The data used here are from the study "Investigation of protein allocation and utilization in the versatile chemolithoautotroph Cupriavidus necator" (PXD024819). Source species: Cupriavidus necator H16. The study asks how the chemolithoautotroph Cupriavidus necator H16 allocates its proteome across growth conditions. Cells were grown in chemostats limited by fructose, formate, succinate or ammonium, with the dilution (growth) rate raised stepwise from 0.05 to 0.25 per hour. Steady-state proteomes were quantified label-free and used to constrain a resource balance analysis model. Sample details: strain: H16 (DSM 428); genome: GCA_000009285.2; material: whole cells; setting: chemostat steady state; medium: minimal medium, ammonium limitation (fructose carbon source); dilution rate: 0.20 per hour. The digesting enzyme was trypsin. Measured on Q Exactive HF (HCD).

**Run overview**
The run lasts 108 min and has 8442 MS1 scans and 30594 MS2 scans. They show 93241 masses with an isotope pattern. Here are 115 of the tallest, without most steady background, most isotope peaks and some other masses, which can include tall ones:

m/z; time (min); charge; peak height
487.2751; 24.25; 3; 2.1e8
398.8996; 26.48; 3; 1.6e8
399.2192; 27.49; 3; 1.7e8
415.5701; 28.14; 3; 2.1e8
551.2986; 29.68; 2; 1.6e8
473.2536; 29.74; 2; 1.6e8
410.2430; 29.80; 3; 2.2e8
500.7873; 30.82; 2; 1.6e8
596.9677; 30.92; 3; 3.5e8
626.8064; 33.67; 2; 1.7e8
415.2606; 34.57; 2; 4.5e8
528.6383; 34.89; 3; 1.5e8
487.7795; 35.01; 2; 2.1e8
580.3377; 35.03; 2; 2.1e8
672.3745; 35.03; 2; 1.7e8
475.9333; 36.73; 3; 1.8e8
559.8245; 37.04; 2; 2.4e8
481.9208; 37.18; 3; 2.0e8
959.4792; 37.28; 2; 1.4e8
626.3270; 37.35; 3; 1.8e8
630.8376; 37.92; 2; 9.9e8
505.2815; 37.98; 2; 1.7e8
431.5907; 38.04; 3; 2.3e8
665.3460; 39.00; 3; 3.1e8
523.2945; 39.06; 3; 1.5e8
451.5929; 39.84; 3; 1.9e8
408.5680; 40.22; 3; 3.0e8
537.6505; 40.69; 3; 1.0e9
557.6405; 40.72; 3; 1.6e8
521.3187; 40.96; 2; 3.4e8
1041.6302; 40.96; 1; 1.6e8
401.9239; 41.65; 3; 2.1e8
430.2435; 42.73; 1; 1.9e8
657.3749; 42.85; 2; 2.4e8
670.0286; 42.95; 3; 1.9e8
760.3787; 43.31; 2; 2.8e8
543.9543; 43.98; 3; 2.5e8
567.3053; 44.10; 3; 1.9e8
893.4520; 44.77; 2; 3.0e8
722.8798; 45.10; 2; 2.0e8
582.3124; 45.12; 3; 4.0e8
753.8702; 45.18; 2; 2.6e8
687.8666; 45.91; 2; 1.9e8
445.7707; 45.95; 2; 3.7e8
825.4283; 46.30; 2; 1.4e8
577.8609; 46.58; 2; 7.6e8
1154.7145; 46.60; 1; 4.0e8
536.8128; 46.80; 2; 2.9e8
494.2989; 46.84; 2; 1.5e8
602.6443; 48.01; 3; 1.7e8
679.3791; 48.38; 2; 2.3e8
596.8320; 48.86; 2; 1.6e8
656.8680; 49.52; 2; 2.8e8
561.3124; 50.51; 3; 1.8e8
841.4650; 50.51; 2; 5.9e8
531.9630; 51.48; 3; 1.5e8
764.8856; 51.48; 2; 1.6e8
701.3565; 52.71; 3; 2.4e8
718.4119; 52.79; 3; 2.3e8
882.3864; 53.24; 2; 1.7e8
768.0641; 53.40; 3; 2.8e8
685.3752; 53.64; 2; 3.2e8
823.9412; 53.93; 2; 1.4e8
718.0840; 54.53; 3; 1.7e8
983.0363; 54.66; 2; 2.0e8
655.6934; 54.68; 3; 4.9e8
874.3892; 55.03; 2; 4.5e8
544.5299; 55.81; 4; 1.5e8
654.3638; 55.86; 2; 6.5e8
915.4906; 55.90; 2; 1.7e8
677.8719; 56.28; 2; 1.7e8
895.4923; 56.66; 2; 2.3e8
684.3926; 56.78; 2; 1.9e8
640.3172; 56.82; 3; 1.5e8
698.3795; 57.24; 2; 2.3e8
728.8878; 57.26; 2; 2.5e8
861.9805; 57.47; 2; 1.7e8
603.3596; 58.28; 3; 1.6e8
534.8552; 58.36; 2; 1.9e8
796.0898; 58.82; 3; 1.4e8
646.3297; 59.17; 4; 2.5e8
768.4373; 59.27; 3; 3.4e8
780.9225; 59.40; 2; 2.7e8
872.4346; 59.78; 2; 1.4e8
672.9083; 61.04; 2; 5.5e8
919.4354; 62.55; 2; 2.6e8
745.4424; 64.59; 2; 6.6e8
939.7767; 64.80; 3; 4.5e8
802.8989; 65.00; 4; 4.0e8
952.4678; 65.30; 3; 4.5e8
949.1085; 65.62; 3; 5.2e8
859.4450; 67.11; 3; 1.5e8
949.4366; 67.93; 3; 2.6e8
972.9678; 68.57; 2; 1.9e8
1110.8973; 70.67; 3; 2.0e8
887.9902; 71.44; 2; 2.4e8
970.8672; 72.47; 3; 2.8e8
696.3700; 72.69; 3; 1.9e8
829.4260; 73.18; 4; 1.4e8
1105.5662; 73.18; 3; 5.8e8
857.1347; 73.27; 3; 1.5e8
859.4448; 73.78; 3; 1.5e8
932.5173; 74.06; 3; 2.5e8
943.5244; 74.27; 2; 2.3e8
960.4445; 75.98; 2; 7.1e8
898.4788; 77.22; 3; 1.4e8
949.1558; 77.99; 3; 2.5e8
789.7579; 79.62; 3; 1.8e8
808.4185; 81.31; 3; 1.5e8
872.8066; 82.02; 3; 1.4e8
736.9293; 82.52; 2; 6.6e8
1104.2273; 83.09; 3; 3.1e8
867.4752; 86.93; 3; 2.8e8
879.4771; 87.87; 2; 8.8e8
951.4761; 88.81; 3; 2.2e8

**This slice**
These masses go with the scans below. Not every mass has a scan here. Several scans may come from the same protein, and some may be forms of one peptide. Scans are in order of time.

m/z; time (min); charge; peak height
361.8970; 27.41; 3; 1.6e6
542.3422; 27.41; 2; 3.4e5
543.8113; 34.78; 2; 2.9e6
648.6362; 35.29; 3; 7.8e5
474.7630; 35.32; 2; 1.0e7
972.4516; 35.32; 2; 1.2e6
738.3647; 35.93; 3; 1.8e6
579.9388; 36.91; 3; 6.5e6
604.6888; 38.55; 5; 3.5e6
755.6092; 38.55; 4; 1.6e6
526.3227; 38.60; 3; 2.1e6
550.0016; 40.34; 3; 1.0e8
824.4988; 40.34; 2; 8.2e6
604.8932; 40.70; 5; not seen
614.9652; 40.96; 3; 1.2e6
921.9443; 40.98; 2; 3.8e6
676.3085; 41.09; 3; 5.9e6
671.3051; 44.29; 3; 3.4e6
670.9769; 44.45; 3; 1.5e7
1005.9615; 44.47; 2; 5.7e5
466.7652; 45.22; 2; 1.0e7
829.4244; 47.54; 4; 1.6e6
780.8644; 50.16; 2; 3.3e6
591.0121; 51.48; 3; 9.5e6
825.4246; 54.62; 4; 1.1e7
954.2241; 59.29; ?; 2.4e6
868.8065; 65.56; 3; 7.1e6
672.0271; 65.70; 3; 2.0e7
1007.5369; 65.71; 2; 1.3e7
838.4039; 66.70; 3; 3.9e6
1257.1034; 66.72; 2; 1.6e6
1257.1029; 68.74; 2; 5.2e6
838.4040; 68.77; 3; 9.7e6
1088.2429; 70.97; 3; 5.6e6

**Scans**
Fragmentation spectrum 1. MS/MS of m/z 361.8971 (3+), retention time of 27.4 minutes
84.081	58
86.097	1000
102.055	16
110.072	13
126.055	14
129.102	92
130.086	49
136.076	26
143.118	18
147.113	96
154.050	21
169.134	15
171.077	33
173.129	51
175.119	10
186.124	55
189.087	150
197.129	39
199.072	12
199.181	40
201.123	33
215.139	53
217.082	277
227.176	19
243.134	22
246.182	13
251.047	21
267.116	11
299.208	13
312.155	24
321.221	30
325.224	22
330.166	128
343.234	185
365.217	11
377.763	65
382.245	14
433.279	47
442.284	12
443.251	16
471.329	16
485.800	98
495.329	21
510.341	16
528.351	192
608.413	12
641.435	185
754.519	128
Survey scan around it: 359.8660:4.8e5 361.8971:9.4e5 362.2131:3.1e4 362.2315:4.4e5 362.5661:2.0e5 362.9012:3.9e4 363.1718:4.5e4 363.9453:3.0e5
Annotated peaks:
86.097	imm. L/I
217.082	int(SE)
528.351	y5
343.234	y3
641.435	y6
189.087	int(SE-CO)
330.166	b3
754.519	y7
485.800	y9++
147.113	y1
129.102	y1-H2O
377.763	y7++
84.081	imm. K-NH3
186.124	int(GK)
215.139	int(EL-CO)
173.129	a2
130.086	y1-NH3
433.279	y8-H2O++
199.181	int(LL-CO)
197.129	int(PV)
201.123	b2
321.221	y6++
312.155	b3-H2O
325.224	y3-H2O
243.134	int(EL)
227.176	int(LL)
443.251	b4
102.055	imm. E
471.329	y4
169.134	int(PV-CO)
382.245	int(GKPV)
246.182	y2
299.208	int(LGK)
442.284	y8++
199.072	int(SE-H2O)
Candidate peptides:
#1 LSELLGKPVK - very high

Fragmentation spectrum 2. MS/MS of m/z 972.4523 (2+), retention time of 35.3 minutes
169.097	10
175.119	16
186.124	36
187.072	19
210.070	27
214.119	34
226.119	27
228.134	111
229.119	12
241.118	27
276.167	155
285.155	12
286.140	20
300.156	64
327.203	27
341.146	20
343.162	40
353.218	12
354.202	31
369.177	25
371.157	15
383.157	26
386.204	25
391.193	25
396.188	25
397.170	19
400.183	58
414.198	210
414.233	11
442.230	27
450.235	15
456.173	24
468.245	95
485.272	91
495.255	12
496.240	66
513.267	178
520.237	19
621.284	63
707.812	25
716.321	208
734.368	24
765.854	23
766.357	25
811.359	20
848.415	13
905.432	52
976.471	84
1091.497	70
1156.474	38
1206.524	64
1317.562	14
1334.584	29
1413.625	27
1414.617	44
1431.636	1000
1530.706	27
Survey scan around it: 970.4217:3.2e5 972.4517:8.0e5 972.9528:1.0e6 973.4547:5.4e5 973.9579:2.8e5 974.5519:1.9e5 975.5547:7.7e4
Annotated peaks:
1431.636	y13
414.198	b4
716.321	y13++
513.267	b5
276.167	y2
228.134	int(LN)
485.272	a5
976.471	y9
1091.497	y10
496.240	b5-NH3
1206.524	y11
300.156	b3
621.284	y5
905.432	y8
1414.617	y13-NH3
343.162	int(DLN)
186.124	int(NV-CO)
214.119	int(NV)
1334.584	y12
1413.625	y13-H2O
1530.706	y14
442.230	int(DLNV)
327.203	int(LNV)
226.119	int(PQ)
386.204	a4
396.188	b4-H2O
707.812	y13-NH3++
766.357	y14++ iso1
391.193	y3
734.368	y6
456.173	int(PQDD)
765.854	y14++
341.146	int(PQD)
520.237	y4
187.072	b2
397.170	b4-NH3
175.119	y1
1317.562	y12-NH3
848.415	y7
495.255	b5-H2O
229.119	int(DL)
285.155	int(GNI)
Candidate peptides:
#1 ADLNVPQDDAGNITEDTR - very high

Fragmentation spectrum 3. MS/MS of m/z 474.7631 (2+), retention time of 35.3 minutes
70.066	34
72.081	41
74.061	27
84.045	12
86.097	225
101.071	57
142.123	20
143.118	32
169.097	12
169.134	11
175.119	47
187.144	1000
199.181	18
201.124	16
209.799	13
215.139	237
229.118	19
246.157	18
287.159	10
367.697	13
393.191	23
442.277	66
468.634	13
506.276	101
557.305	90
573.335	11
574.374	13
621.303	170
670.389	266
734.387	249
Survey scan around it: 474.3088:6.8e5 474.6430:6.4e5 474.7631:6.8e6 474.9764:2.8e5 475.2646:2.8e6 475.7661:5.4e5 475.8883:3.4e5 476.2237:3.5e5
Annotated peaks:
187.144	a2
670.389	y6-CH4SO
734.387	y6
215.139	b2
86.097	imm. L/I
621.303	y5
506.276	y4
557.305	y5-CH4SO
442.277	y4-CH4SO
175.119	y1
74.061	a1
393.191	y3
229.118	int(ID)
246.157	y2
201.124	int(ID-CO)
367.697	y6++
Candidate peptides:
#1 TIIDIM(ox)AR - very high

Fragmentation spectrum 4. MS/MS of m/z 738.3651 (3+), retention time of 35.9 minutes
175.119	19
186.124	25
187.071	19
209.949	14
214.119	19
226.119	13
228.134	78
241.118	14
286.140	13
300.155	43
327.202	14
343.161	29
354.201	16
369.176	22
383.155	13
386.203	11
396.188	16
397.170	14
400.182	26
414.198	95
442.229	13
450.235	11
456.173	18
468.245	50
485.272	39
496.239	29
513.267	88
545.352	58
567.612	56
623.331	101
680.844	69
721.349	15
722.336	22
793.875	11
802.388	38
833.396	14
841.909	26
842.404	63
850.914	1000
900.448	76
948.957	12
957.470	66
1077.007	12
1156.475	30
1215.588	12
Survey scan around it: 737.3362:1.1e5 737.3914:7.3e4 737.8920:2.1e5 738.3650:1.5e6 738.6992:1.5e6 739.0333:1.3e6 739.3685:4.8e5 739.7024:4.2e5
Against scan 2, the neutral mass is about 269.18 Da heavier. The peaks in common include that scan's b2, b3, b4, b5 and y1. Shifted by that mass, divided by the ion's charge: that scan's y2 to 545.352 (y4 here), y13++ to 850.914 (y15++ here), y14++ to 900.448 (y16++ here).
Annotated peaks:
850.914	y15++
623.331	y11++
414.198	b4
513.267	b5
228.134	int(LN)
900.448	y16++
680.844	y12++
957.470	y17++
842.404	y15-NH3++
545.352	y4
300.155	b3
485.272	a5
802.388	y14++
496.239	b5-NH3
343.161	int(DLN)
841.909	y15-H2O++
186.124	int(NV-CO)
175.119	y1
187.071	b2
214.119	int(NV)
456.173	int(PQDD)
396.188	b4-H2O
721.349	b7-NH3
397.170	b4-NH3
327.202	int(LNV)
442.229	int(DLNV)
226.119	int(PQ)
948.957	y17-NH3++
793.875	y14-NH3++
386.203	a4
Candidate peptides:
#1 ADLNVPQDDAGNITEDTRIR - high

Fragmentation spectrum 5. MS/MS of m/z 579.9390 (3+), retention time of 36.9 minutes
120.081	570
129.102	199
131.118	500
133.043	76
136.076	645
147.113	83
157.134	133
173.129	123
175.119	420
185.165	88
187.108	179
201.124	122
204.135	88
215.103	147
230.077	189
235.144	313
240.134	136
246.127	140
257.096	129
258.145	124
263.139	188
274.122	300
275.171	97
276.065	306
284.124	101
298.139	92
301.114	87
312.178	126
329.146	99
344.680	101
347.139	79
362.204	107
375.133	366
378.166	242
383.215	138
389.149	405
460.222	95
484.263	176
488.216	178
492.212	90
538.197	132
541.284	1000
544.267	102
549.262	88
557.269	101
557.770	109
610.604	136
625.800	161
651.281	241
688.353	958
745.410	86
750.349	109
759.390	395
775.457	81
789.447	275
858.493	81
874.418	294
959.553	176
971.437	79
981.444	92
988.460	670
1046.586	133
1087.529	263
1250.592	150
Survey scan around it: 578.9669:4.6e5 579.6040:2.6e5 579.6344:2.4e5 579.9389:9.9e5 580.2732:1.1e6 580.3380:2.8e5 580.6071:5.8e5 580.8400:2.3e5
Annotated peaks:
541.284	y5
688.353	y6
988.460	y9
136.076	imm. Y
120.081	imm. F
175.119	y1
389.149	b3
759.390	y7
375.133	int(C(cam)DV)
235.144	int(VY-CO)
276.065	int(C(cam)D)
274.122	b2
874.418	y8
1087.529	y10
378.166	int(DVY)
651.281	b5
230.077	int(ND)
263.139	int(VY)
187.108	int(DV-CO)
488.216	b4
484.263	y4
625.800	y11++
1250.592	y11
215.103	int(DV)
246.127	a2
383.215	y3
538.197	int(C(cam)DVY)
312.178	y2
750.349	b6
544.267	y10++
344.680	y6++
329.146	int(VND)
460.222	a4
492.212	int(YVND)
301.114	int(NDA)
971.437	y9-NH3
133.043	imm. C(cam)
Candidate peptides:
#1 LC(cam)DVYVNDAFGTAHR - very high

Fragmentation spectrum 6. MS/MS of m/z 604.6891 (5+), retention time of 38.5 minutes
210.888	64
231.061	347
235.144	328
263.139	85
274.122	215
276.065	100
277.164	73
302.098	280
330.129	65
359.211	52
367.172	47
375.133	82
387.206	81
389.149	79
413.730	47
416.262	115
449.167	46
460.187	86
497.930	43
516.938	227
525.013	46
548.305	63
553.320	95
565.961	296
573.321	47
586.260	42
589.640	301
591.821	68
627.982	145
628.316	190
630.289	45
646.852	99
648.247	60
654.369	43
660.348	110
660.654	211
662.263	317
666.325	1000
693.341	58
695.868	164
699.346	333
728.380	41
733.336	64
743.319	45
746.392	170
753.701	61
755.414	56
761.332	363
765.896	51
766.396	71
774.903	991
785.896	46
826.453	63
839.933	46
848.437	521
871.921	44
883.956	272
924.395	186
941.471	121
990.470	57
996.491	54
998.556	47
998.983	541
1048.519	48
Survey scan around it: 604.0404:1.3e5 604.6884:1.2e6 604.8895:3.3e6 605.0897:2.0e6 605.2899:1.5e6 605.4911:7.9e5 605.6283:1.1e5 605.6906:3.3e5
Annotated peaks:
666.325	y19+++
774.903	y15++
998.983	y19++
848.437	y16++
761.332	b7
231.061	int(N(deam)D)
699.346	y20+++
235.144	int(VY-CO)
662.263	b6
589.640	y17+++
565.961	y16+++
302.098	int(N(deam)DA)
883.956	y17++
516.938	y15+++
274.122	b3
628.316	y18+++ iso1
924.395	b8
746.392	y14++
695.868	y13++
627.982	y18+++
941.471	y18++
416.262	y4
660.348	y12++
276.065	int(C(cam)D)
553.320	y5
460.187	int(ALC(cam)D)
263.139	int(VY)
375.133	int(C(cam)DV)
387.206	b4
389.149	int(LC(cam)D)
277.164	y5++
766.396	y15-NH3++
591.821	y11++
330.129	int(VN(deam)D)
733.336	a7
826.453	y8
753.701	y21+++
990.470	y19-NH3++
755.414	y7
359.211	a4
765.896	y15-H2O++
1048.519	y20++
413.730	y8++
367.172	int(GTAH)
449.167	int(N(deam)DAF)
743.319	b7-H2O
654.369	y6
497.930	y14+++
Candidate peptides:
#1 MAALC(cam)DVYVN(deam)DAFGTAHRAEATTHGIAR - high

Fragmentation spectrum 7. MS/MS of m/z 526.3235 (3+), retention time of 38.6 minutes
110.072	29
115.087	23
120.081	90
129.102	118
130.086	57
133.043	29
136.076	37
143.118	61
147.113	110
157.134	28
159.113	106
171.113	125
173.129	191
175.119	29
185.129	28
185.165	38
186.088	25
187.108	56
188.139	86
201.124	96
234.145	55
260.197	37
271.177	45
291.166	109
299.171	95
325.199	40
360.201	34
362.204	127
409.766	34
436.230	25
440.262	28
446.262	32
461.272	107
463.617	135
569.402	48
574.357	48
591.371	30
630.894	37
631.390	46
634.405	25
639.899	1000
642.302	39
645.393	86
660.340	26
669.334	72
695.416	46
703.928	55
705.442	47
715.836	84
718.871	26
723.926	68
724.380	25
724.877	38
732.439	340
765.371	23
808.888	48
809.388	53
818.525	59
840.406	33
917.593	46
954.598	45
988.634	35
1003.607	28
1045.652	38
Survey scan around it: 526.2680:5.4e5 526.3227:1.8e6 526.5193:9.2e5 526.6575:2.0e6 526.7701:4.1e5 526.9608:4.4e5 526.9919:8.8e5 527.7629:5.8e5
Annotated peaks:
639.899	y13++
732.439	y15++
362.204	y4
171.113	b2
129.102	y1-H2O
147.113	y1
291.166	y3
461.272	y5
299.171	b3
645.393	y7
723.926	y15-NH3++
143.118	a2
130.086	y1-NH3
703.928	y14++
234.145	y2
574.357	y6
631.390	y13-NH3++
695.416	y14-NH3++
954.598	y10
271.177	a3
325.199	int(PAR)
630.894	y13-H2O++
591.371	y12++
185.129	int(AI)
157.134	int(AI-CO)
1003.607	b10
634.405	int(PARPLV)
186.088	int(GQ)
Candidate peptides:
#1 LGQPARPLVAIVAGSK - very high

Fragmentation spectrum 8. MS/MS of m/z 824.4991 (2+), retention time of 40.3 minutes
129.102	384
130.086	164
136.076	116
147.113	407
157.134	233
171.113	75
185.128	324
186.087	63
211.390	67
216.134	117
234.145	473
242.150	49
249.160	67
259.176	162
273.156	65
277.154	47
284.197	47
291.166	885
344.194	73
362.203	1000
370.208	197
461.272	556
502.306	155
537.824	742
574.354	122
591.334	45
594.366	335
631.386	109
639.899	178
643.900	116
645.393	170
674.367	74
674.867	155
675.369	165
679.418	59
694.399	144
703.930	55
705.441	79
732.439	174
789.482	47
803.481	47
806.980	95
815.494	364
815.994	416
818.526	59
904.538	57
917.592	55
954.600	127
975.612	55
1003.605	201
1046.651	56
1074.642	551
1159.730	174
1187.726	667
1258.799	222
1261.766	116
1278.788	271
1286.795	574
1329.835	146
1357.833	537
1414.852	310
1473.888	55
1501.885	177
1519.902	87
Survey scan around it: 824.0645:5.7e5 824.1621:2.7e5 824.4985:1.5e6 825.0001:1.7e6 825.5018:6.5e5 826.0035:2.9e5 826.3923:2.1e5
Compared with scan 7, this peptide measures about 71.03 Da heavier. The peaks in common include scan 7's y4, y5, y6, y7, y10, y13++, y14++ and y15++. Shifted by that mass: that scan's b2 to 242.150 (b3 here), b3 to 370.208 (b4 here), b10 to 1074.642 (b11 here).
Annotated peaks:
362.203	y4
291.166	y3
537.824	b11++
1187.726	b12
1286.795	b13
461.272	y5
1074.642	b11
1357.833	b14
234.145	y2
815.994	prec-H2O++ iso1
147.113	y1
129.102	y1-H2O
815.494	prec-H2O++
594.366	b12++
185.128	b2
1414.852	b15
1278.788	y13
157.134	a2
1258.799	a13
1003.605	b10
370.208	b4
639.899	y13++
1501.885	b16
732.439	y15++
1159.730	a12
645.393	y7
130.086	y1-NH3
502.306	b10++
1329.835	a14
694.399	b7
954.600	y10
574.354	y6
216.134	y2-H2O
1261.766	y13-NH3
643.900	b13++
631.386	y13-NH3++
171.113	int(LG)
344.194	y4-H2O
273.156	y3-H2O
186.087	int(GQ)
679.418	b14++
904.538	b9
1046.651	a11
975.612	a10
1473.888	a16
703.930	y14++
242.150	b3
284.197	int(LVA)
Candidate peptides:
#1 ALGQPARPLVAIVAGSK - very high

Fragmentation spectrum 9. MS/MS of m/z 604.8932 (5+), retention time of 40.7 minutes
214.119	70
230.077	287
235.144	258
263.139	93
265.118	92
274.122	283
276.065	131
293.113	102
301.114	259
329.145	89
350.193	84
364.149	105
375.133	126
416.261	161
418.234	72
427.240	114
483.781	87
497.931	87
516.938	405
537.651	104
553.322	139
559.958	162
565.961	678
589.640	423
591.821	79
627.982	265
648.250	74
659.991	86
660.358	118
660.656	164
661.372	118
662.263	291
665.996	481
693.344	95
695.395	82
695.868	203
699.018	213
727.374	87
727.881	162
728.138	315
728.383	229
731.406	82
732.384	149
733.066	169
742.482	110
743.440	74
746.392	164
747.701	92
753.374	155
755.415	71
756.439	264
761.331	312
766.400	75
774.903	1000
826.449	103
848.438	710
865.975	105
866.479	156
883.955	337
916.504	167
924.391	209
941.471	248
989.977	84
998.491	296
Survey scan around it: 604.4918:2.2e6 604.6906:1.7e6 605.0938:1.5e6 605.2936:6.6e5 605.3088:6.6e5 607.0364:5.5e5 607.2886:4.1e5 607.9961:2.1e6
Annotated peaks:
774.903	y15++
848.438	y16++
565.961	y16+++
665.996	y19+++
589.640	y17+++
516.938	y15+++
883.955	y17++
761.331	b7
998.491	y19++
662.263	b6
230.077	int(ND)
274.122	b3
627.982	y18+++
301.114	int(NDA)
235.144	int(VY-CO)
941.471	y18++
699.018	y20+++
924.391	b8
695.868	y13++
746.392	y14++
416.261	y4
753.374	y21+++
553.322	y5
276.065	int(C(cam)D)
375.133	int(C(cam)DV)
826.449	y8
263.139	int(VY)
329.145	int(VND)
497.931	y14+++
989.977	y19-NH3++
591.821	y11++
755.415	y7
214.119	int(VN)
Candidate peptides:
#1 MAALC(cam)DVYVNDAFGTAHRAEATTHGIAR isolated at M+2 - very high

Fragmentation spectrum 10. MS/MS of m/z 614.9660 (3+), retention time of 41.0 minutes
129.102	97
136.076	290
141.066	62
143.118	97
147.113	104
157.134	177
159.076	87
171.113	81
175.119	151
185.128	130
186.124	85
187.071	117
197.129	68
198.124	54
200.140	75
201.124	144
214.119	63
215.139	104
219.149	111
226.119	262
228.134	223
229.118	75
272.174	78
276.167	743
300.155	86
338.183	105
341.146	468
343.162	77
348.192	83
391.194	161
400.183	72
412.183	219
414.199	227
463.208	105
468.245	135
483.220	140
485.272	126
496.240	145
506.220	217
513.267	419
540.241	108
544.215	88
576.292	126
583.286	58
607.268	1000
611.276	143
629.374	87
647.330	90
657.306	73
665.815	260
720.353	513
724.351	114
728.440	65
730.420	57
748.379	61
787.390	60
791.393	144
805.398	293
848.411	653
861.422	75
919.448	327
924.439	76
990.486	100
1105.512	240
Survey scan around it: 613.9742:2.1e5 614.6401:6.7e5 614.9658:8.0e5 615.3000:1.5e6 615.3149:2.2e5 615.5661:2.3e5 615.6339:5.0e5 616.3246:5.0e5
Annotated peaks:
607.268	y5
276.167	y2
848.411	y8
720.353	y6
341.146	int(PQD)
513.267	b5
919.448	y9
226.119	int(PQ)
665.815	y13++
1105.512	y11
414.199	b4
228.134	int(LN)
412.183	int(PQDA)
506.220	y4
391.194	y3
175.119	y1
496.240	b5-NH3
791.393	y7
201.124	int(DL-CO)
483.220	int(PQDAA)
485.272	a5
187.071	b2
540.241	int(PQDAAG)
215.139	int(IT)
990.486	y10
159.076	a2
300.155	b3
186.124	int(NV-CO)
343.162	int(DLN)
924.439	b9
200.140	int(LN-CO)
229.118	int(DL)
657.306	y13-NH3++
197.129	int(VP)
214.119	int(NV)
198.124	int(PQ-CO)
Candidate peptides:
#1 ADLNVPQDAAGAITDDTR - very high
Likely interfering peptide: IAYVTGGM(ox)GGIGTAIC(cam)QR [z=3] - b2 185.128, b3 348.192, y3 463.208, y4 576.292, y5 647.330, y6 748.379, y7 805.398

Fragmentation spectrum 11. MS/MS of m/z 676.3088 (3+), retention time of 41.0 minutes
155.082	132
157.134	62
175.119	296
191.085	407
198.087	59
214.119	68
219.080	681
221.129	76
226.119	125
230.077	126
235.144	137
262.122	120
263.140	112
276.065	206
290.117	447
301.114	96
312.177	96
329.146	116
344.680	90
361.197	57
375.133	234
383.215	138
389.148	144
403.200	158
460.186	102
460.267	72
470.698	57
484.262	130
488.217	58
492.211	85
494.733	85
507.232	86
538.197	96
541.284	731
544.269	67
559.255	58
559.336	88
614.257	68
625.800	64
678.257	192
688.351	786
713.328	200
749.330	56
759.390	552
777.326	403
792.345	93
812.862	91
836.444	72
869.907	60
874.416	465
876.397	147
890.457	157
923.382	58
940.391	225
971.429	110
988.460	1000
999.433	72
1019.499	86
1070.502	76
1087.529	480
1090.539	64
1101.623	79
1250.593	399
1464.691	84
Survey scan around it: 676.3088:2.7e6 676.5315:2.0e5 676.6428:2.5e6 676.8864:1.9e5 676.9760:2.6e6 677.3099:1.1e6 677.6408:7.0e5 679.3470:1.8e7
Compared with scan 5, the neutral mass is about 289.11 Da heavier. The peaks in common include scan 5's y6++, y7, y8, y9, y10, y10++, y11 and y11++. Shifted by that mass: that scan's b3 to 678.257 (b6 here), b4 to 777.326 (b7 here), b5 to 940.391 (b8 here).
Annotated peaks:
988.460	y9
688.351	y6
541.284	y5
219.080	b2
759.390	y7
1087.529	y10
874.416	y8
290.117	b3
191.085	a2
777.326	b7
1250.593	y11
175.119	y1
375.133	int(C(cam)DV)
940.391	b8
276.065	int(C(cam)D)
713.328	b7-CH4SO
678.257	b6
403.200	b4
876.397	b8-CH4SO
389.148	int(LC(cam)D)
383.215	y3
235.144	int(VY-CO)
155.082	b2-CH4SO
484.262	y4
230.077	int(ND)
226.119	b3-CH4SO
262.122	a3
329.146	int(VND)
263.140	int(VY)
971.429	y9-NH3
460.186	int(ALC(cam)D)
301.114	int(NDA)
312.177	y2
538.197	int(C(cam)DVY)
812.862	y14++
344.680	y6++
494.733	y9++
492.211	int(YVND)
1464.691	y13
1070.502	y10-NH3
214.119	int(VN)
614.257	b6-CH4SO
544.269	y10++
625.800	y11++
488.217	int(LC(cam)DV)
749.330	a7
Candidate peptides:
#1 M(ox)AALC(cam)DVYVNDAFGTAHR - very high

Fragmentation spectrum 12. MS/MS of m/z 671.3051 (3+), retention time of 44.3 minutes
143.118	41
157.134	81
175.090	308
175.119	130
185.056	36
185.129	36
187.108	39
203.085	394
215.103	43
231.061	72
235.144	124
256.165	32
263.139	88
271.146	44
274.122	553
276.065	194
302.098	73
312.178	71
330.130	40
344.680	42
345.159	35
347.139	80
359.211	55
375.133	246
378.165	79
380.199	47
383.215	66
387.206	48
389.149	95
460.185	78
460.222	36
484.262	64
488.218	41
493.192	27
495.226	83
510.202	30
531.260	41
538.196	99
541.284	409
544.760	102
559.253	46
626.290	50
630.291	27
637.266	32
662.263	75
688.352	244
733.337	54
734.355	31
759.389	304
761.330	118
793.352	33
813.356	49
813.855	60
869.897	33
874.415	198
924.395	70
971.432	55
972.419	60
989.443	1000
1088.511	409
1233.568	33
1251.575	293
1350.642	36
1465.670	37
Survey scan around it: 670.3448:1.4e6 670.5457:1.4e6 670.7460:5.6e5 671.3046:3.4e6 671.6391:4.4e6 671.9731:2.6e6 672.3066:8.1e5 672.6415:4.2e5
Relative to scan 6, this peptide measures about 1007.52 Da lighter. Recurring here: scan 6's b3, b4, b6, b7 and b8. Shifted by that mass, divided by the ion's charge: that scan's y15++ to 271.146 (y5++ here), y16++ to 344.680 (y6++ here), y17++ to 380.199 (y7++ here), y19++ to 495.226 (y9++ here), y20++ to 544.760 (y10++ here).
Annotated peaks:
989.443	y9
274.122	b3
541.284	y5
1088.511	y10
203.085	b2
175.090	a2
759.389	y7
1251.575	y11
375.133	int(C(cam)DV)
688.352	y6
874.415	y8
276.065	int(C(cam)D)
175.119	y1
235.144	int(VY-CO)
761.330	b7
544.760	y10++
538.196	int(C(cam)DVY)
389.149	int(LC(cam)D)
263.139	int(VY)
495.226	y9++
157.134	int(AL-CO)
378.165	int(DVY)
460.185	int(ALC(cam)D)
662.263	b6
302.098	int(N(deam)DA)
231.061	int(N(deam)D)
312.178	y2
924.395	b8
383.215	y3
484.262	y4
813.855	y14++ iso1
972.419	y9-NH3
359.211	a4
971.432	y9-H2O
733.337	y13++
626.290	y11++
813.356	y14++
387.206	b4
380.199	y7++
271.146	y5++
215.103	int(DV)
344.680	y6++
488.218	int(LC(cam)DV)
330.130	int(VN(deam)D)
187.108	int(DV-CO)
1465.670	y13
1350.642	y12
185.129	int(AL)
345.159	int(ALC(cam))
869.897	y15++
1233.568	y11-H2O
256.165	int(AAL)
493.192	int(YVN(deam)D)
Candidate peptides:
#1 MAALC(cam)DVYVN(deam)DAFGTAHR - very high

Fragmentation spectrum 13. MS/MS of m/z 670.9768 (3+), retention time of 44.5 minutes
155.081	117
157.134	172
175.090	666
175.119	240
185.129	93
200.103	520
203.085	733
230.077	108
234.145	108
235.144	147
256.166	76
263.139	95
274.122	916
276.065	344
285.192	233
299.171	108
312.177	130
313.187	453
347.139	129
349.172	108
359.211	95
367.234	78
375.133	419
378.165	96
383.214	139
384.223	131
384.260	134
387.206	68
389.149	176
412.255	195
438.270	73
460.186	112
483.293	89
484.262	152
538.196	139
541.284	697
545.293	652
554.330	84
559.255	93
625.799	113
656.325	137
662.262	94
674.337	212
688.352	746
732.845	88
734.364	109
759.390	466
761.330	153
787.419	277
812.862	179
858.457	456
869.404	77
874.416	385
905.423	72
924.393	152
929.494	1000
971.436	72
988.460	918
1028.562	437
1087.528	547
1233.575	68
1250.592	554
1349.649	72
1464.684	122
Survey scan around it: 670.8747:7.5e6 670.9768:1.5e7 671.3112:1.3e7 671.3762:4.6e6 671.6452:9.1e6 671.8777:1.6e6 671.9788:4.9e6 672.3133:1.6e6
Compared with scan 12, this peptide measures about 0.98 Da lighter. Recurring here: that scan's y1, y2, y3, y4, y5, y6, y7 and y8. Moved by the same mass, divided by the ion's charge: that scan's y9 to 988.460, y10 to 1087.528, y11 to 1250.592, y11++ to 625.799, y12 to 1349.649.
Annotated peaks:
988.460	y9
274.122	b3
688.352	y6
203.085	b2
541.284	y5
175.090	a2
1250.592	y11
1087.528	y10
759.390	y7
375.133	int(C(cam)DV)
874.416	y8
276.065	int(C(cam)D)
175.119	y1
812.862	y14++
389.149	int(LC(cam)D)
157.134	int(AL-CO)
761.330	b7
484.262	y4
924.393	b8
235.144	int(VY-CO)
383.214	y3
538.196	int(C(cam)DVY)
312.177	y2
1464.684	y13
625.799	y11++
460.186	int(ALC(cam)D)
230.077	int(ND)
378.165	int(DVY)
263.139	int(VY)
359.211	a4
662.262	b6
185.129	int(AL)
732.845	y13++
869.404	y15++
256.166	int(AAL)
971.436	y9-NH3
1349.649	y12
387.206	b4
1233.575	y11-NH3
Candidate peptides:
#1 MAALC(cam)DVYVNDAFGTAHR - very high

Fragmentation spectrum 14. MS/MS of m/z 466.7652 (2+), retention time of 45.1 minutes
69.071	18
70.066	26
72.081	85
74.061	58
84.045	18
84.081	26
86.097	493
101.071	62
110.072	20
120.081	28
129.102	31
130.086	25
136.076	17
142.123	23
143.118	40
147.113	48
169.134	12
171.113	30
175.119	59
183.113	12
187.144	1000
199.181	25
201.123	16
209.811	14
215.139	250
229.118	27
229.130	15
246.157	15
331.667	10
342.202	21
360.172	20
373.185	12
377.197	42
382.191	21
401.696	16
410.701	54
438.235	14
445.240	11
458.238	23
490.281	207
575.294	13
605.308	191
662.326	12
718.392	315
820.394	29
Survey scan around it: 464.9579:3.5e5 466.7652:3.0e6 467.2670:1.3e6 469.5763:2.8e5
Compared with scan 3, the neutral mass is about 16.00 Da lighter. Shared peaks include scan 3's b2, y1 and y2. Moved by the same mass: scan 3's y3 to 377.197, y4 to 490.281, y5 to 605.308, y6 to 718.392.
Annotated peaks:
187.144	a2
86.097	imm. L/I
718.392	y6
215.139	b2
490.281	y4
605.308	y5
175.119	y1
74.061	a1
377.197	y3
229.118	int(ID)
342.202	int(IID)
360.172	y3-NH3
201.123	int(ID-CO)
246.157	y2
229.130	y2-NH3
Candidate peptides:
#1 TIIDIMAR - very high

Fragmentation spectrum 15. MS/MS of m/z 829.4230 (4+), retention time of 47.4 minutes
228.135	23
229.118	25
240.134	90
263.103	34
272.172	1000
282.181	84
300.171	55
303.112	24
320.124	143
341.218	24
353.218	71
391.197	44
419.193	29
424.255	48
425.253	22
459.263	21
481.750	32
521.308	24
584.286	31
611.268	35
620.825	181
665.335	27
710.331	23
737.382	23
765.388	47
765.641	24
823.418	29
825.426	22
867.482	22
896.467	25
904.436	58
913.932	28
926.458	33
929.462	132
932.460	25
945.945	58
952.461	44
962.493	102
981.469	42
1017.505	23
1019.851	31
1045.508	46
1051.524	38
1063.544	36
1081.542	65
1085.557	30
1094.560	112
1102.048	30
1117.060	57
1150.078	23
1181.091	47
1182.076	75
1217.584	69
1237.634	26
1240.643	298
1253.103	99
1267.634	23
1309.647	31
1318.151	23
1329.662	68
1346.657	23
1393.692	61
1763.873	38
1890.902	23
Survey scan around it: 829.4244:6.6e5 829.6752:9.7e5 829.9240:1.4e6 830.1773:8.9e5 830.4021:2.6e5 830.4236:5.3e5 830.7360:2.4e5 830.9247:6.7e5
Annotated peaks:
272.172	y2
240.134	b3-H2O
282.181	int(PAI)
353.218	int(PAIA)
1081.542	y21++
1117.060	y22++
424.255	int(PAIAA)
1181.091	y23++
1019.851	y30+++
584.286	int(PAIAAC(cam))
823.418	b9-H2O
1237.634	y24++
932.460	y17++
521.308	b6-H2O
303.112	int(AAC(cam))
1017.505	y19++
825.426	y24+++
Candidate peptides:
#1 ASVPAIAAC(cam)LQAGAAVM(ox)VTSHLGRPQEGAPDPR - high
Likely interfering peptide: LWPAQKPVDAQTTVELVGEYDK [z=3] - b2 300.171, y5 611.268, y6 710.331, y8 952.461, y9 1051.524, y16 1763.873

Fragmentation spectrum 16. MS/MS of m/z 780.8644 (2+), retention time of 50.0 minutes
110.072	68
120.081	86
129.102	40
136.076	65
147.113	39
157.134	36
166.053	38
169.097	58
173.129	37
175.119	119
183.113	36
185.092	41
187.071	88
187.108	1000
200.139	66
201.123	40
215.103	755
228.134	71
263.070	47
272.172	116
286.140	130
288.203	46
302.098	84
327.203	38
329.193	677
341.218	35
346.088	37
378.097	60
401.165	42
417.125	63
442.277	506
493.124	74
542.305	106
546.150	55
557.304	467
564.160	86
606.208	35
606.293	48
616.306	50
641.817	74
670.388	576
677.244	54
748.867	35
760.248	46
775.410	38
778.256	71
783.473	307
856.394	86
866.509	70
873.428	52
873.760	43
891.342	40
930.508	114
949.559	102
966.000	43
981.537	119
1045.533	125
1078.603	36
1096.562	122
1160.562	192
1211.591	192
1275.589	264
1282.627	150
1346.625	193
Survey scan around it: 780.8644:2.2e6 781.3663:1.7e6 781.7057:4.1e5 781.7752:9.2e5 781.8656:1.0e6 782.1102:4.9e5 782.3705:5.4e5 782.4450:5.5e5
Annotated peaks:
187.108	a2
215.103	b2
329.193	y3
670.388	y6
442.277	y4
557.304	y5
783.473	y7
1275.589	y11
1346.625	y12
1160.562	y10
1211.591	y11-CH4SO
1282.627	y12-CH4SO
286.140	b3
1045.533	y9
1096.562	y10-CH4SO
981.537	y9-CH4SO
175.119	y1
272.172	y2
930.508	y8
187.071	int(AD)
302.098	int(ADD)
493.124	int(DDDM(ox))
778.256	b7
866.509	y8-CH4SO
417.125	int(ADDD)
378.097	int(DDM(ox))
263.070	int(DM(ox))
760.248	b7-H2O
401.165	b4
891.342	b8
346.088	int(DDD)
748.867	prec-CH4SO++
Candidate peptides:
#1 DVADDDM(ox)ILDIGPR - very high

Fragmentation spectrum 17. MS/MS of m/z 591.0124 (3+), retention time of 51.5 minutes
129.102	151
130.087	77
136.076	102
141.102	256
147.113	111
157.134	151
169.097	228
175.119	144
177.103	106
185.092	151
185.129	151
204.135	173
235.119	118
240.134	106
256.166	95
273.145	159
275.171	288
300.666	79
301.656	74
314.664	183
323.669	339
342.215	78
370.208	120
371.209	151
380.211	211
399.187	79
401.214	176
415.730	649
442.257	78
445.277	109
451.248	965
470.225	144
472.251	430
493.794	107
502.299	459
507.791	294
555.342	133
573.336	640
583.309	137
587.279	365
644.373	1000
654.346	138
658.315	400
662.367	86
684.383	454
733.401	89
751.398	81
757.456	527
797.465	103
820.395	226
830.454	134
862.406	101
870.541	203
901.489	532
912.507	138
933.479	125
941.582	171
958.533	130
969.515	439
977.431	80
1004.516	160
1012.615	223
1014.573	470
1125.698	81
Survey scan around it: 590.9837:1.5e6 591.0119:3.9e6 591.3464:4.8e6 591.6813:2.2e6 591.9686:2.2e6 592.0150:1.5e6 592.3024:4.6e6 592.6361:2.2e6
Annotated peaks:
644.373	y8
451.248	b10++
415.730	b9++
573.336	y7
901.489	b10
757.456	y9
1014.573	b11
502.299	y6
323.669	b7++
507.791	b11++
275.171	y3
141.102	a2
169.097	b2
1012.615	y12
380.211	b8++
870.541	y10
314.664	b7-H2O++
204.135	y2
941.582	y11
273.145	b6++
129.102	y1-H2O
185.129	int(LA)
157.134	int(LA-CO)
371.209	b8-H2O++
830.454	b9
235.119	int(PH)
147.113	y1
445.277	y5
240.134	b3
256.166	int(LAA)
1125.698	y13
130.087	y1-NH3
Candidate peptides:
#1 PAAAPHTLAALLAAGGLAGK - very high

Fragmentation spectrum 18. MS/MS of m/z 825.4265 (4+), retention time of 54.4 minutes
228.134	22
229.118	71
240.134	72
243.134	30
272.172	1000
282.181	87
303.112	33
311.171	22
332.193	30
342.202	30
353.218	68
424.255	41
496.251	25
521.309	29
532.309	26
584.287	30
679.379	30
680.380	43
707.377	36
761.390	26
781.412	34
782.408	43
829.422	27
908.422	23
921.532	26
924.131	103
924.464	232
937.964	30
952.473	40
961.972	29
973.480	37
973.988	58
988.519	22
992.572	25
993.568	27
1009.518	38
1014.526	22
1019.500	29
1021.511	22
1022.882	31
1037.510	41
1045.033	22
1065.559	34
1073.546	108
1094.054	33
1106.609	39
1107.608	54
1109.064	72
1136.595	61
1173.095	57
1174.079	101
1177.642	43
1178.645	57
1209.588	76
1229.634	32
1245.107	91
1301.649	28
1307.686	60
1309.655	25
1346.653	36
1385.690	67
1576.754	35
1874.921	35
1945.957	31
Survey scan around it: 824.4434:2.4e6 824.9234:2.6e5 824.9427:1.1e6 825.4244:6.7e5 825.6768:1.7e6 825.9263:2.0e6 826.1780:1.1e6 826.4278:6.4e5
Against scan 15, this peptide measures about 15.99 Da lighter. Recurring here: scan 15's y2. Moved by the same mass, divided by the ion's charge: that scan's y17++ to 924.464, y19++ to 1009.518, y21++ to 1073.546, y22++ to 1109.064, y23++ to 1173.095.
Annotated peaks:
272.172	y2
924.464	y17++
1073.546	y21++
282.181	int(PAI)
1109.064	y22++
240.134	b3-H2O
353.218	int(PAIA)
973.988	y18++
1173.095	y23++
424.255	int(PAIAA)
1009.518	y19++
303.112	int(AAC(cam))
1229.634	y24++
584.287	int(PAIAAC(cam))
521.309	b6-H2O
1309.655	y25++
1014.526	y30+++
1045.033	y20++
Candidate peptides:
#1 ASVPAIAAC(cam)LQAGAAVMVTSHLGRPQEGAPDPR - high
Likely interfering peptide: DLLEANAQIFTVQGK [z=2] - b2 229.118, y3 332.193, b3 342.202, y5 532.309, y6 679.379

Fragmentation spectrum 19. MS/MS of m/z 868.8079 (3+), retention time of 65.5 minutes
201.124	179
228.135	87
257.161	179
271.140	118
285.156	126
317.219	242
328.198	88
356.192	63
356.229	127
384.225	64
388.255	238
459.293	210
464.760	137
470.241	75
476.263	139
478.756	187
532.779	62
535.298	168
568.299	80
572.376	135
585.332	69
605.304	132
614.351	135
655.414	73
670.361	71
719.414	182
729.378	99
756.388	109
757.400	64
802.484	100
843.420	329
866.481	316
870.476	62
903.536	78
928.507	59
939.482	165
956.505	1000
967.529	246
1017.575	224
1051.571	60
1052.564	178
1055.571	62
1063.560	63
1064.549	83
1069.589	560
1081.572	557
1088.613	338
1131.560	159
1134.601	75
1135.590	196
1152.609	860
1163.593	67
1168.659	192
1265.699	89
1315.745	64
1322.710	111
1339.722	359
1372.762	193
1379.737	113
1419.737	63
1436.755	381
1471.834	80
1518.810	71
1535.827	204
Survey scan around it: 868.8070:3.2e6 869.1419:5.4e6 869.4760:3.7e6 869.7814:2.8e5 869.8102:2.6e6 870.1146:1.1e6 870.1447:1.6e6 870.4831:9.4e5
Annotated peaks:
956.505	b9
1152.609	y11
1069.589	b10
1081.572	y10
1436.755	y15
1339.722	b14
1088.613	y11-CH4SO
843.420	b8
866.481	y8
967.529	y9
317.219	y3
388.255	y4
1017.575	y10-CH4SO
459.293	y5
1535.827	y16
1135.590	y11-NH3
1372.762	y15-CH4SO
1168.659	b11
478.756	b9++
719.414	y7
201.124	b2
1052.564	b10-NH3
535.298	b10++
939.482	b9-NH3
614.351	b6
572.376	y6
285.156	int(GGGI)
271.140	int(VGGG)
1379.737	y14
1322.710	y13
802.484	y8-CH4SO
729.378	b7
1265.699	y12
228.135	int(NL)
1064.549	y10-NH3
568.299	y11-NH3++
1471.834	y16-CH4SO
903.536	y9-CH4SO
1134.601	y11-H2O
470.241	b9-NH3++
655.414	y7-CH4SO
670.361	b14++
1518.810	y16-NH3
1315.745	y14-CH4SO
1063.560	y10-H2O
1419.737	y15-NH3
356.192	b7-H2O++
532.779	y10-NH3++
1051.571	b10-H2O
928.507	a9
Candidate peptides:
#1 SLADKVDNLIVGGGIANTFM(ox)LAAGLK - very high

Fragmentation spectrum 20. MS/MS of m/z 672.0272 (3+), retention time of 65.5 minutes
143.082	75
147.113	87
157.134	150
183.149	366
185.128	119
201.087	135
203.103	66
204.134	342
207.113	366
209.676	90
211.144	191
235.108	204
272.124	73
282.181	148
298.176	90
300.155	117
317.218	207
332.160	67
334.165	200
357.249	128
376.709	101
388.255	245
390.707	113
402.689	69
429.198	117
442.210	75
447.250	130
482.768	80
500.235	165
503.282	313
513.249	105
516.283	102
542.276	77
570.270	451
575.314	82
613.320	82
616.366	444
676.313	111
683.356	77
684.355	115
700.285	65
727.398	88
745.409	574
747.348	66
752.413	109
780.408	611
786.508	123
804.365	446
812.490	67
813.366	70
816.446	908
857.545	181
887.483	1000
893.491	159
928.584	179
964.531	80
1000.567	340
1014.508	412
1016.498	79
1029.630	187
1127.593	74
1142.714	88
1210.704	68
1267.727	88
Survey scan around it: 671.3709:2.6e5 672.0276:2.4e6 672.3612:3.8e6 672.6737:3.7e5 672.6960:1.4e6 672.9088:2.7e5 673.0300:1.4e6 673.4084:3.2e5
Annotated peaks:
887.483	y9
816.446	y8
745.409	y7
570.270	int(PIAC(cam)AG)
804.365	b8
616.366	y6
1014.508	b10
207.113	a2
183.149	int(PI-CO)
204.134	y2
1000.567	y10
503.282	y5
388.255	y4
317.218	y3
235.108	b2
211.144	int(PI)
157.134	int(IA-CO)
282.181	int(API)
201.087	int(AE)
185.128	int(IA)
429.198	int(AEID)
300.155	int(IDA)
676.313	b6
513.249	int(PIAC(cam)A)
516.283	b5
1267.727	y13
727.398	y7-H2O
147.113	y1
143.082	int(AA)
442.210	int(PIAC(cam))
1127.593	b11
272.124	int(AAE)
1210.704	y12
332.160	b3
747.348	b7
Candidate peptides:
#1 YAPIAC(cam)AGPLLAAEIDALGK - very high

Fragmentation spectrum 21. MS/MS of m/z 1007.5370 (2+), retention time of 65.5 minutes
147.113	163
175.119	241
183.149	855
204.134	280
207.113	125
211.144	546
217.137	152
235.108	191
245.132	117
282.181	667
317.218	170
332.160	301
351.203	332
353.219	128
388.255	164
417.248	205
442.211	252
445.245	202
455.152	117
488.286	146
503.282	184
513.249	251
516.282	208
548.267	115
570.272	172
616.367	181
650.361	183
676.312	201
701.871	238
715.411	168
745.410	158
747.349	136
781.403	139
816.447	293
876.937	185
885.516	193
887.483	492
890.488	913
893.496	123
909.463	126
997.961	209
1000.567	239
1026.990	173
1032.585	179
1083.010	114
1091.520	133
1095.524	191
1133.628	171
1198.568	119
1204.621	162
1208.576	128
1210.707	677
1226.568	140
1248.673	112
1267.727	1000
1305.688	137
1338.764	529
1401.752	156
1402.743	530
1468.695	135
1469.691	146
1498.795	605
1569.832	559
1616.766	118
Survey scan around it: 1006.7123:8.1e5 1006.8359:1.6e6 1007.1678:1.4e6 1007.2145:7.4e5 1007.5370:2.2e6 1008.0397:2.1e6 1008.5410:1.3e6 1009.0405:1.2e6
The same neutral mass as scan 20, at another charge and at about the same time. Recurring here: scan 20's y5, y6, y7, y8, y9, y10, y12 and y13.
Annotated peaks:
1267.727	y13
890.488	y18++
183.149	int(PI-CO)
1210.707	y12
282.181	int(API)
1498.795	y15
1569.832	y16
211.144	int(PI)
1338.764	y14
887.483	y9
332.160	b3
816.447	y8
204.134	y2
442.211	int(PIAC(cam))
513.249	int(PIAC(cam)A)
1000.567	y10
516.282	b5
417.248	a4
445.245	b4
676.312	b6
235.108	b2
503.282	y5
616.367	y6
570.272	int(PIAC(cam)AG)
317.218	y3
388.255	y4
147.113	y1
745.410	y7
488.286	a5
747.349	b7
353.219	int(APIA)
207.113	a2
Candidate peptides:
#1 YAPIAC(cam)AGPLLAAEIDALGK - very high

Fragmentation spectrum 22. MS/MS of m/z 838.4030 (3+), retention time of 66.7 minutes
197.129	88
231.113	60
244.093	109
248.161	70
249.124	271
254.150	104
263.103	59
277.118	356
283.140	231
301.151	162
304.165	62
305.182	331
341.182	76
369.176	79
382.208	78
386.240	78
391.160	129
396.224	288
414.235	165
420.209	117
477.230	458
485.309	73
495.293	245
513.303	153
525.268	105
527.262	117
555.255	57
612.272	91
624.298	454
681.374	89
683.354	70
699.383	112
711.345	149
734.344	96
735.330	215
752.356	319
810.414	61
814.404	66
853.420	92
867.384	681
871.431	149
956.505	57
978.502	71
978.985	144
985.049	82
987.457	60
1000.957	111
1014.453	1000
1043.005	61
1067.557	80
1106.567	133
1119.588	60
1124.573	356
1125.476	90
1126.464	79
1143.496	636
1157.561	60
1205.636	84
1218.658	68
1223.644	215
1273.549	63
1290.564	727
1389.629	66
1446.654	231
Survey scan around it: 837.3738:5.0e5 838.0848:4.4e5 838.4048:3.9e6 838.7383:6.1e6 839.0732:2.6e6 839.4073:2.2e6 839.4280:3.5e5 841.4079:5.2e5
Annotated peaks:
1014.453	y9
1290.564	y11
867.384	y8
1143.496	y10
477.230	y5
624.298	y6
277.118	int(FE)
1124.573	b12
305.182	y3
752.356	y7
396.224	b5-H2O
249.124	int(FE-CO)
495.293	b6-H2O
1446.654	y13
283.140	b4-H2O
735.330	y7-NH3
1223.644	b13
414.235	b5
301.151	b4
513.303	b6
871.431	b9
1106.567	b12-H2O
391.160	int(FDQ)
420.209	y4
699.383	b7
1000.957	y18++
244.093	int(DQ)
254.150	int(GPV)
734.344	y7-H2O
853.420	b9-H2O
1125.476	y10-H2O
681.374	b7-H2O
197.129	int(PV)
1205.636	b13-H2O
1067.557	b11
1126.464	y10-NH3
369.176	int(N(deam)GPV)
386.240	a5
485.309	a6
248.161	y2
814.404	b8
1389.629	y12
1273.549	y11-NH3
304.165	int(GVF)
1157.561	y21++
263.103	int(FD)
Candidate peptides:
#1 AAGTIVWN(deam)GPVGVFEFDQFGN(deam)GTK - very high

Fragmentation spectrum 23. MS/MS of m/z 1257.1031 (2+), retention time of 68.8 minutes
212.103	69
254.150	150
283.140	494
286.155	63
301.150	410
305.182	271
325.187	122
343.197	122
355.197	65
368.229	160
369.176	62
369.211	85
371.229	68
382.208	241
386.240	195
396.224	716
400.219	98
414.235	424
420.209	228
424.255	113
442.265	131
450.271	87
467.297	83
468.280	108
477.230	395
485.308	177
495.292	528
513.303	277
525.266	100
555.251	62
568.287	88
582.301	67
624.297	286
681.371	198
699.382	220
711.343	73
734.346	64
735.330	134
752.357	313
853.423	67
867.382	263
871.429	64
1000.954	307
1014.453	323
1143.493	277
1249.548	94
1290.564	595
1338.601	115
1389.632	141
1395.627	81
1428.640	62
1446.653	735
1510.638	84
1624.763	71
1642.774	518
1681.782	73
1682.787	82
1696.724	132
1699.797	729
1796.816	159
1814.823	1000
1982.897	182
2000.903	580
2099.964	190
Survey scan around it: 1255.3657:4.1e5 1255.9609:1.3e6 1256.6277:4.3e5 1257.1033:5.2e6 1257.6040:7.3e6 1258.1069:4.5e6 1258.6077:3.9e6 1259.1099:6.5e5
Same neutral mass as scan 22, at another charge, but 2 min later. Recurring here: scan 22's y7, y8, y9, y10, y11, y12, y13 and y18++.
Annotated peaks:
1814.823	y17
1446.653	y13
1699.797	y16
396.224	b5-H2O
1290.564	y11
2000.903	y18
495.292	b6-H2O
1642.774	y15
283.140	b4-H2O
414.235	b5
301.150	b4
477.230	y5
1014.453	y9
752.357	y7
1000.954	y18++
624.297	y6
1143.493	y10
513.303	b6
305.182	y3
867.382	y8
420.209	y4
699.382	b7
681.371	b7-H2O
386.240	a5
2099.964	y19
1982.897	y18-H2O
485.308	a6
1796.816	y17-H2O
254.150	int(GPV)
1389.632	y12
735.330	y7-NH3
343.197	int(AGTI)
1682.787	y16-H2O iso1
1681.782	y16-H2O
1624.763	y15-H2O
371.229	int(GTIV)
853.423	b9-H2O
871.429	b9
734.346	y7-H2O
286.155	int(VW)
1428.640	y13-H2O
369.176	int(N(deam)GPV)
Candidate peptides:
#1 AAGTIVWN(deam)GPVGVFEFDQFGN(deam)GTK - very high

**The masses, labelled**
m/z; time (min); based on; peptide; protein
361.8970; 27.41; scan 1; LSELLGKPVK; a variant or close relative of cbbKC
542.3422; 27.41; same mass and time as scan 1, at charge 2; LSELLGKPVK; a variant or close relative of cbbKC
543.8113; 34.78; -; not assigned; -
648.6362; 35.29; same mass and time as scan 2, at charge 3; ADLNVPQDDAGNITEDTR; a variant or close relative of cbbKC
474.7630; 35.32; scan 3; TIIDIM(ox)AR; a variant or close relative of cbbKC
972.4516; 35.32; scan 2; ADLNVPQDDAGNITEDTR; a variant or close relative of cbbKC
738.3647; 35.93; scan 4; ADLNVPQDDAGNITEDTRIR; a variant or close relative of cbbKC
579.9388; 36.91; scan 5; LC(cam)DVYVNDAFGTAHR; cbbKC (or a close relative)
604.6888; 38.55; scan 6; MAALC(cam)DVYVN(deam)DAFGTAHRAEATTHGIAR; cbbKC (or a close relative)
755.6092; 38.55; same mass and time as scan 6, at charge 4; MAALC(cam)DVYVN(deam)DAFGTAHRAEATTHGIAR; cbbKC (or a close relative)
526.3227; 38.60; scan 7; LGQPARPLVAIVAGSK; cbbKC (or a close relative)
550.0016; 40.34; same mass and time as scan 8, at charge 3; ALGQPARPLVAIVAGSK; cbbKC (or a close relative)
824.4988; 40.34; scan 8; ALGQPARPLVAIVAGSK; cbbKC (or a close relative)
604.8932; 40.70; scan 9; MAALC(cam)DVYVNDAFGTAHRAEATTHGIAR isolated at M+2; cbbKC (or a close relative)
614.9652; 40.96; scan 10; ADLNVPQDAAGAITDDTR; cbbKC
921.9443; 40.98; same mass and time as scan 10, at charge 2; ADLNVPQDAAGAITDDTR; cbbKC
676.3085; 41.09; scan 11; M(ox)AALC(cam)DVYVNDAFGTAHR; cbbKC (or a close relative)
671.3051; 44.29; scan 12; MAALC(cam)DVYVN(deam)DAFGTAHR; cbbKC (or a close relative)
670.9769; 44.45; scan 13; MAALC(cam)DVYVNDAFGTAHR; cbbKC (or a close relative)
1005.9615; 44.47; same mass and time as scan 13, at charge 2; MAALC(cam)DVYVNDAFGTAHR; cbbKC (or a close relative)
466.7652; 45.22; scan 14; TIIDIMAR; a variant or close relative of cbbKC
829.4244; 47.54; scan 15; ASVPAIAAC(cam)LQAGAAVM(ox)VTSHLGRPQEGAPDPR; cbbKC (or a close relative)
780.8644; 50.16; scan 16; DVADDDM(ox)ILDIGPR; a variant or close relative of cbbKC
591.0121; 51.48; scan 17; PAAAPHTLAALLAAGGLAGK; cbbKC
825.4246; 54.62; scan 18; ASVPAIAAC(cam)LQAGAAVMVTSHLGRPQEGAPDPR; cbbKC (or a close relative)
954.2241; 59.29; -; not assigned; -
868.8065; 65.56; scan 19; SLADKVDNLIVGGGIANTFM(ox)LAAGLK; cbbKC
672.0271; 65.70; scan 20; YAPIAC(cam)AGPLLAAEIDALGK; cbbKC
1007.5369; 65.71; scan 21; YAPIAC(cam)AGPLLAAEIDALGK; cbbKC
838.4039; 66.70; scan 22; AAGTIVWN(deam)GPVGVFEFDQFGN(deam)GTK; a variant or close relative of cbbKC
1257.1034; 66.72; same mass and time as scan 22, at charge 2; AAGTIVWN(deam)GPVGVFEFDQFGN(deam)GTK; a variant or close relative of cbbKC
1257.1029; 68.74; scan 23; AAGTIVWN(deam)GPVGVFEFDQFGN(deam)GTK; a variant or close relative of cbbKC
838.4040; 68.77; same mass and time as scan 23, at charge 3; AAGTIVWN(deam)GPVGVFEFDQFGN(deam)GTK; a variant or close relative of cbbKC
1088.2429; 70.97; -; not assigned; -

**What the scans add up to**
- Scans 1, 2, 3, 4, 5, 6, 7, 8, 9, 10, 11, 12, 13, 14, 15, 16, 17, 18, 19, 20, 21, 22 and 23: 16 peptides of Phosphoglycerate kinase, chromosomal (cbbKC, P50319) or of its close relatives.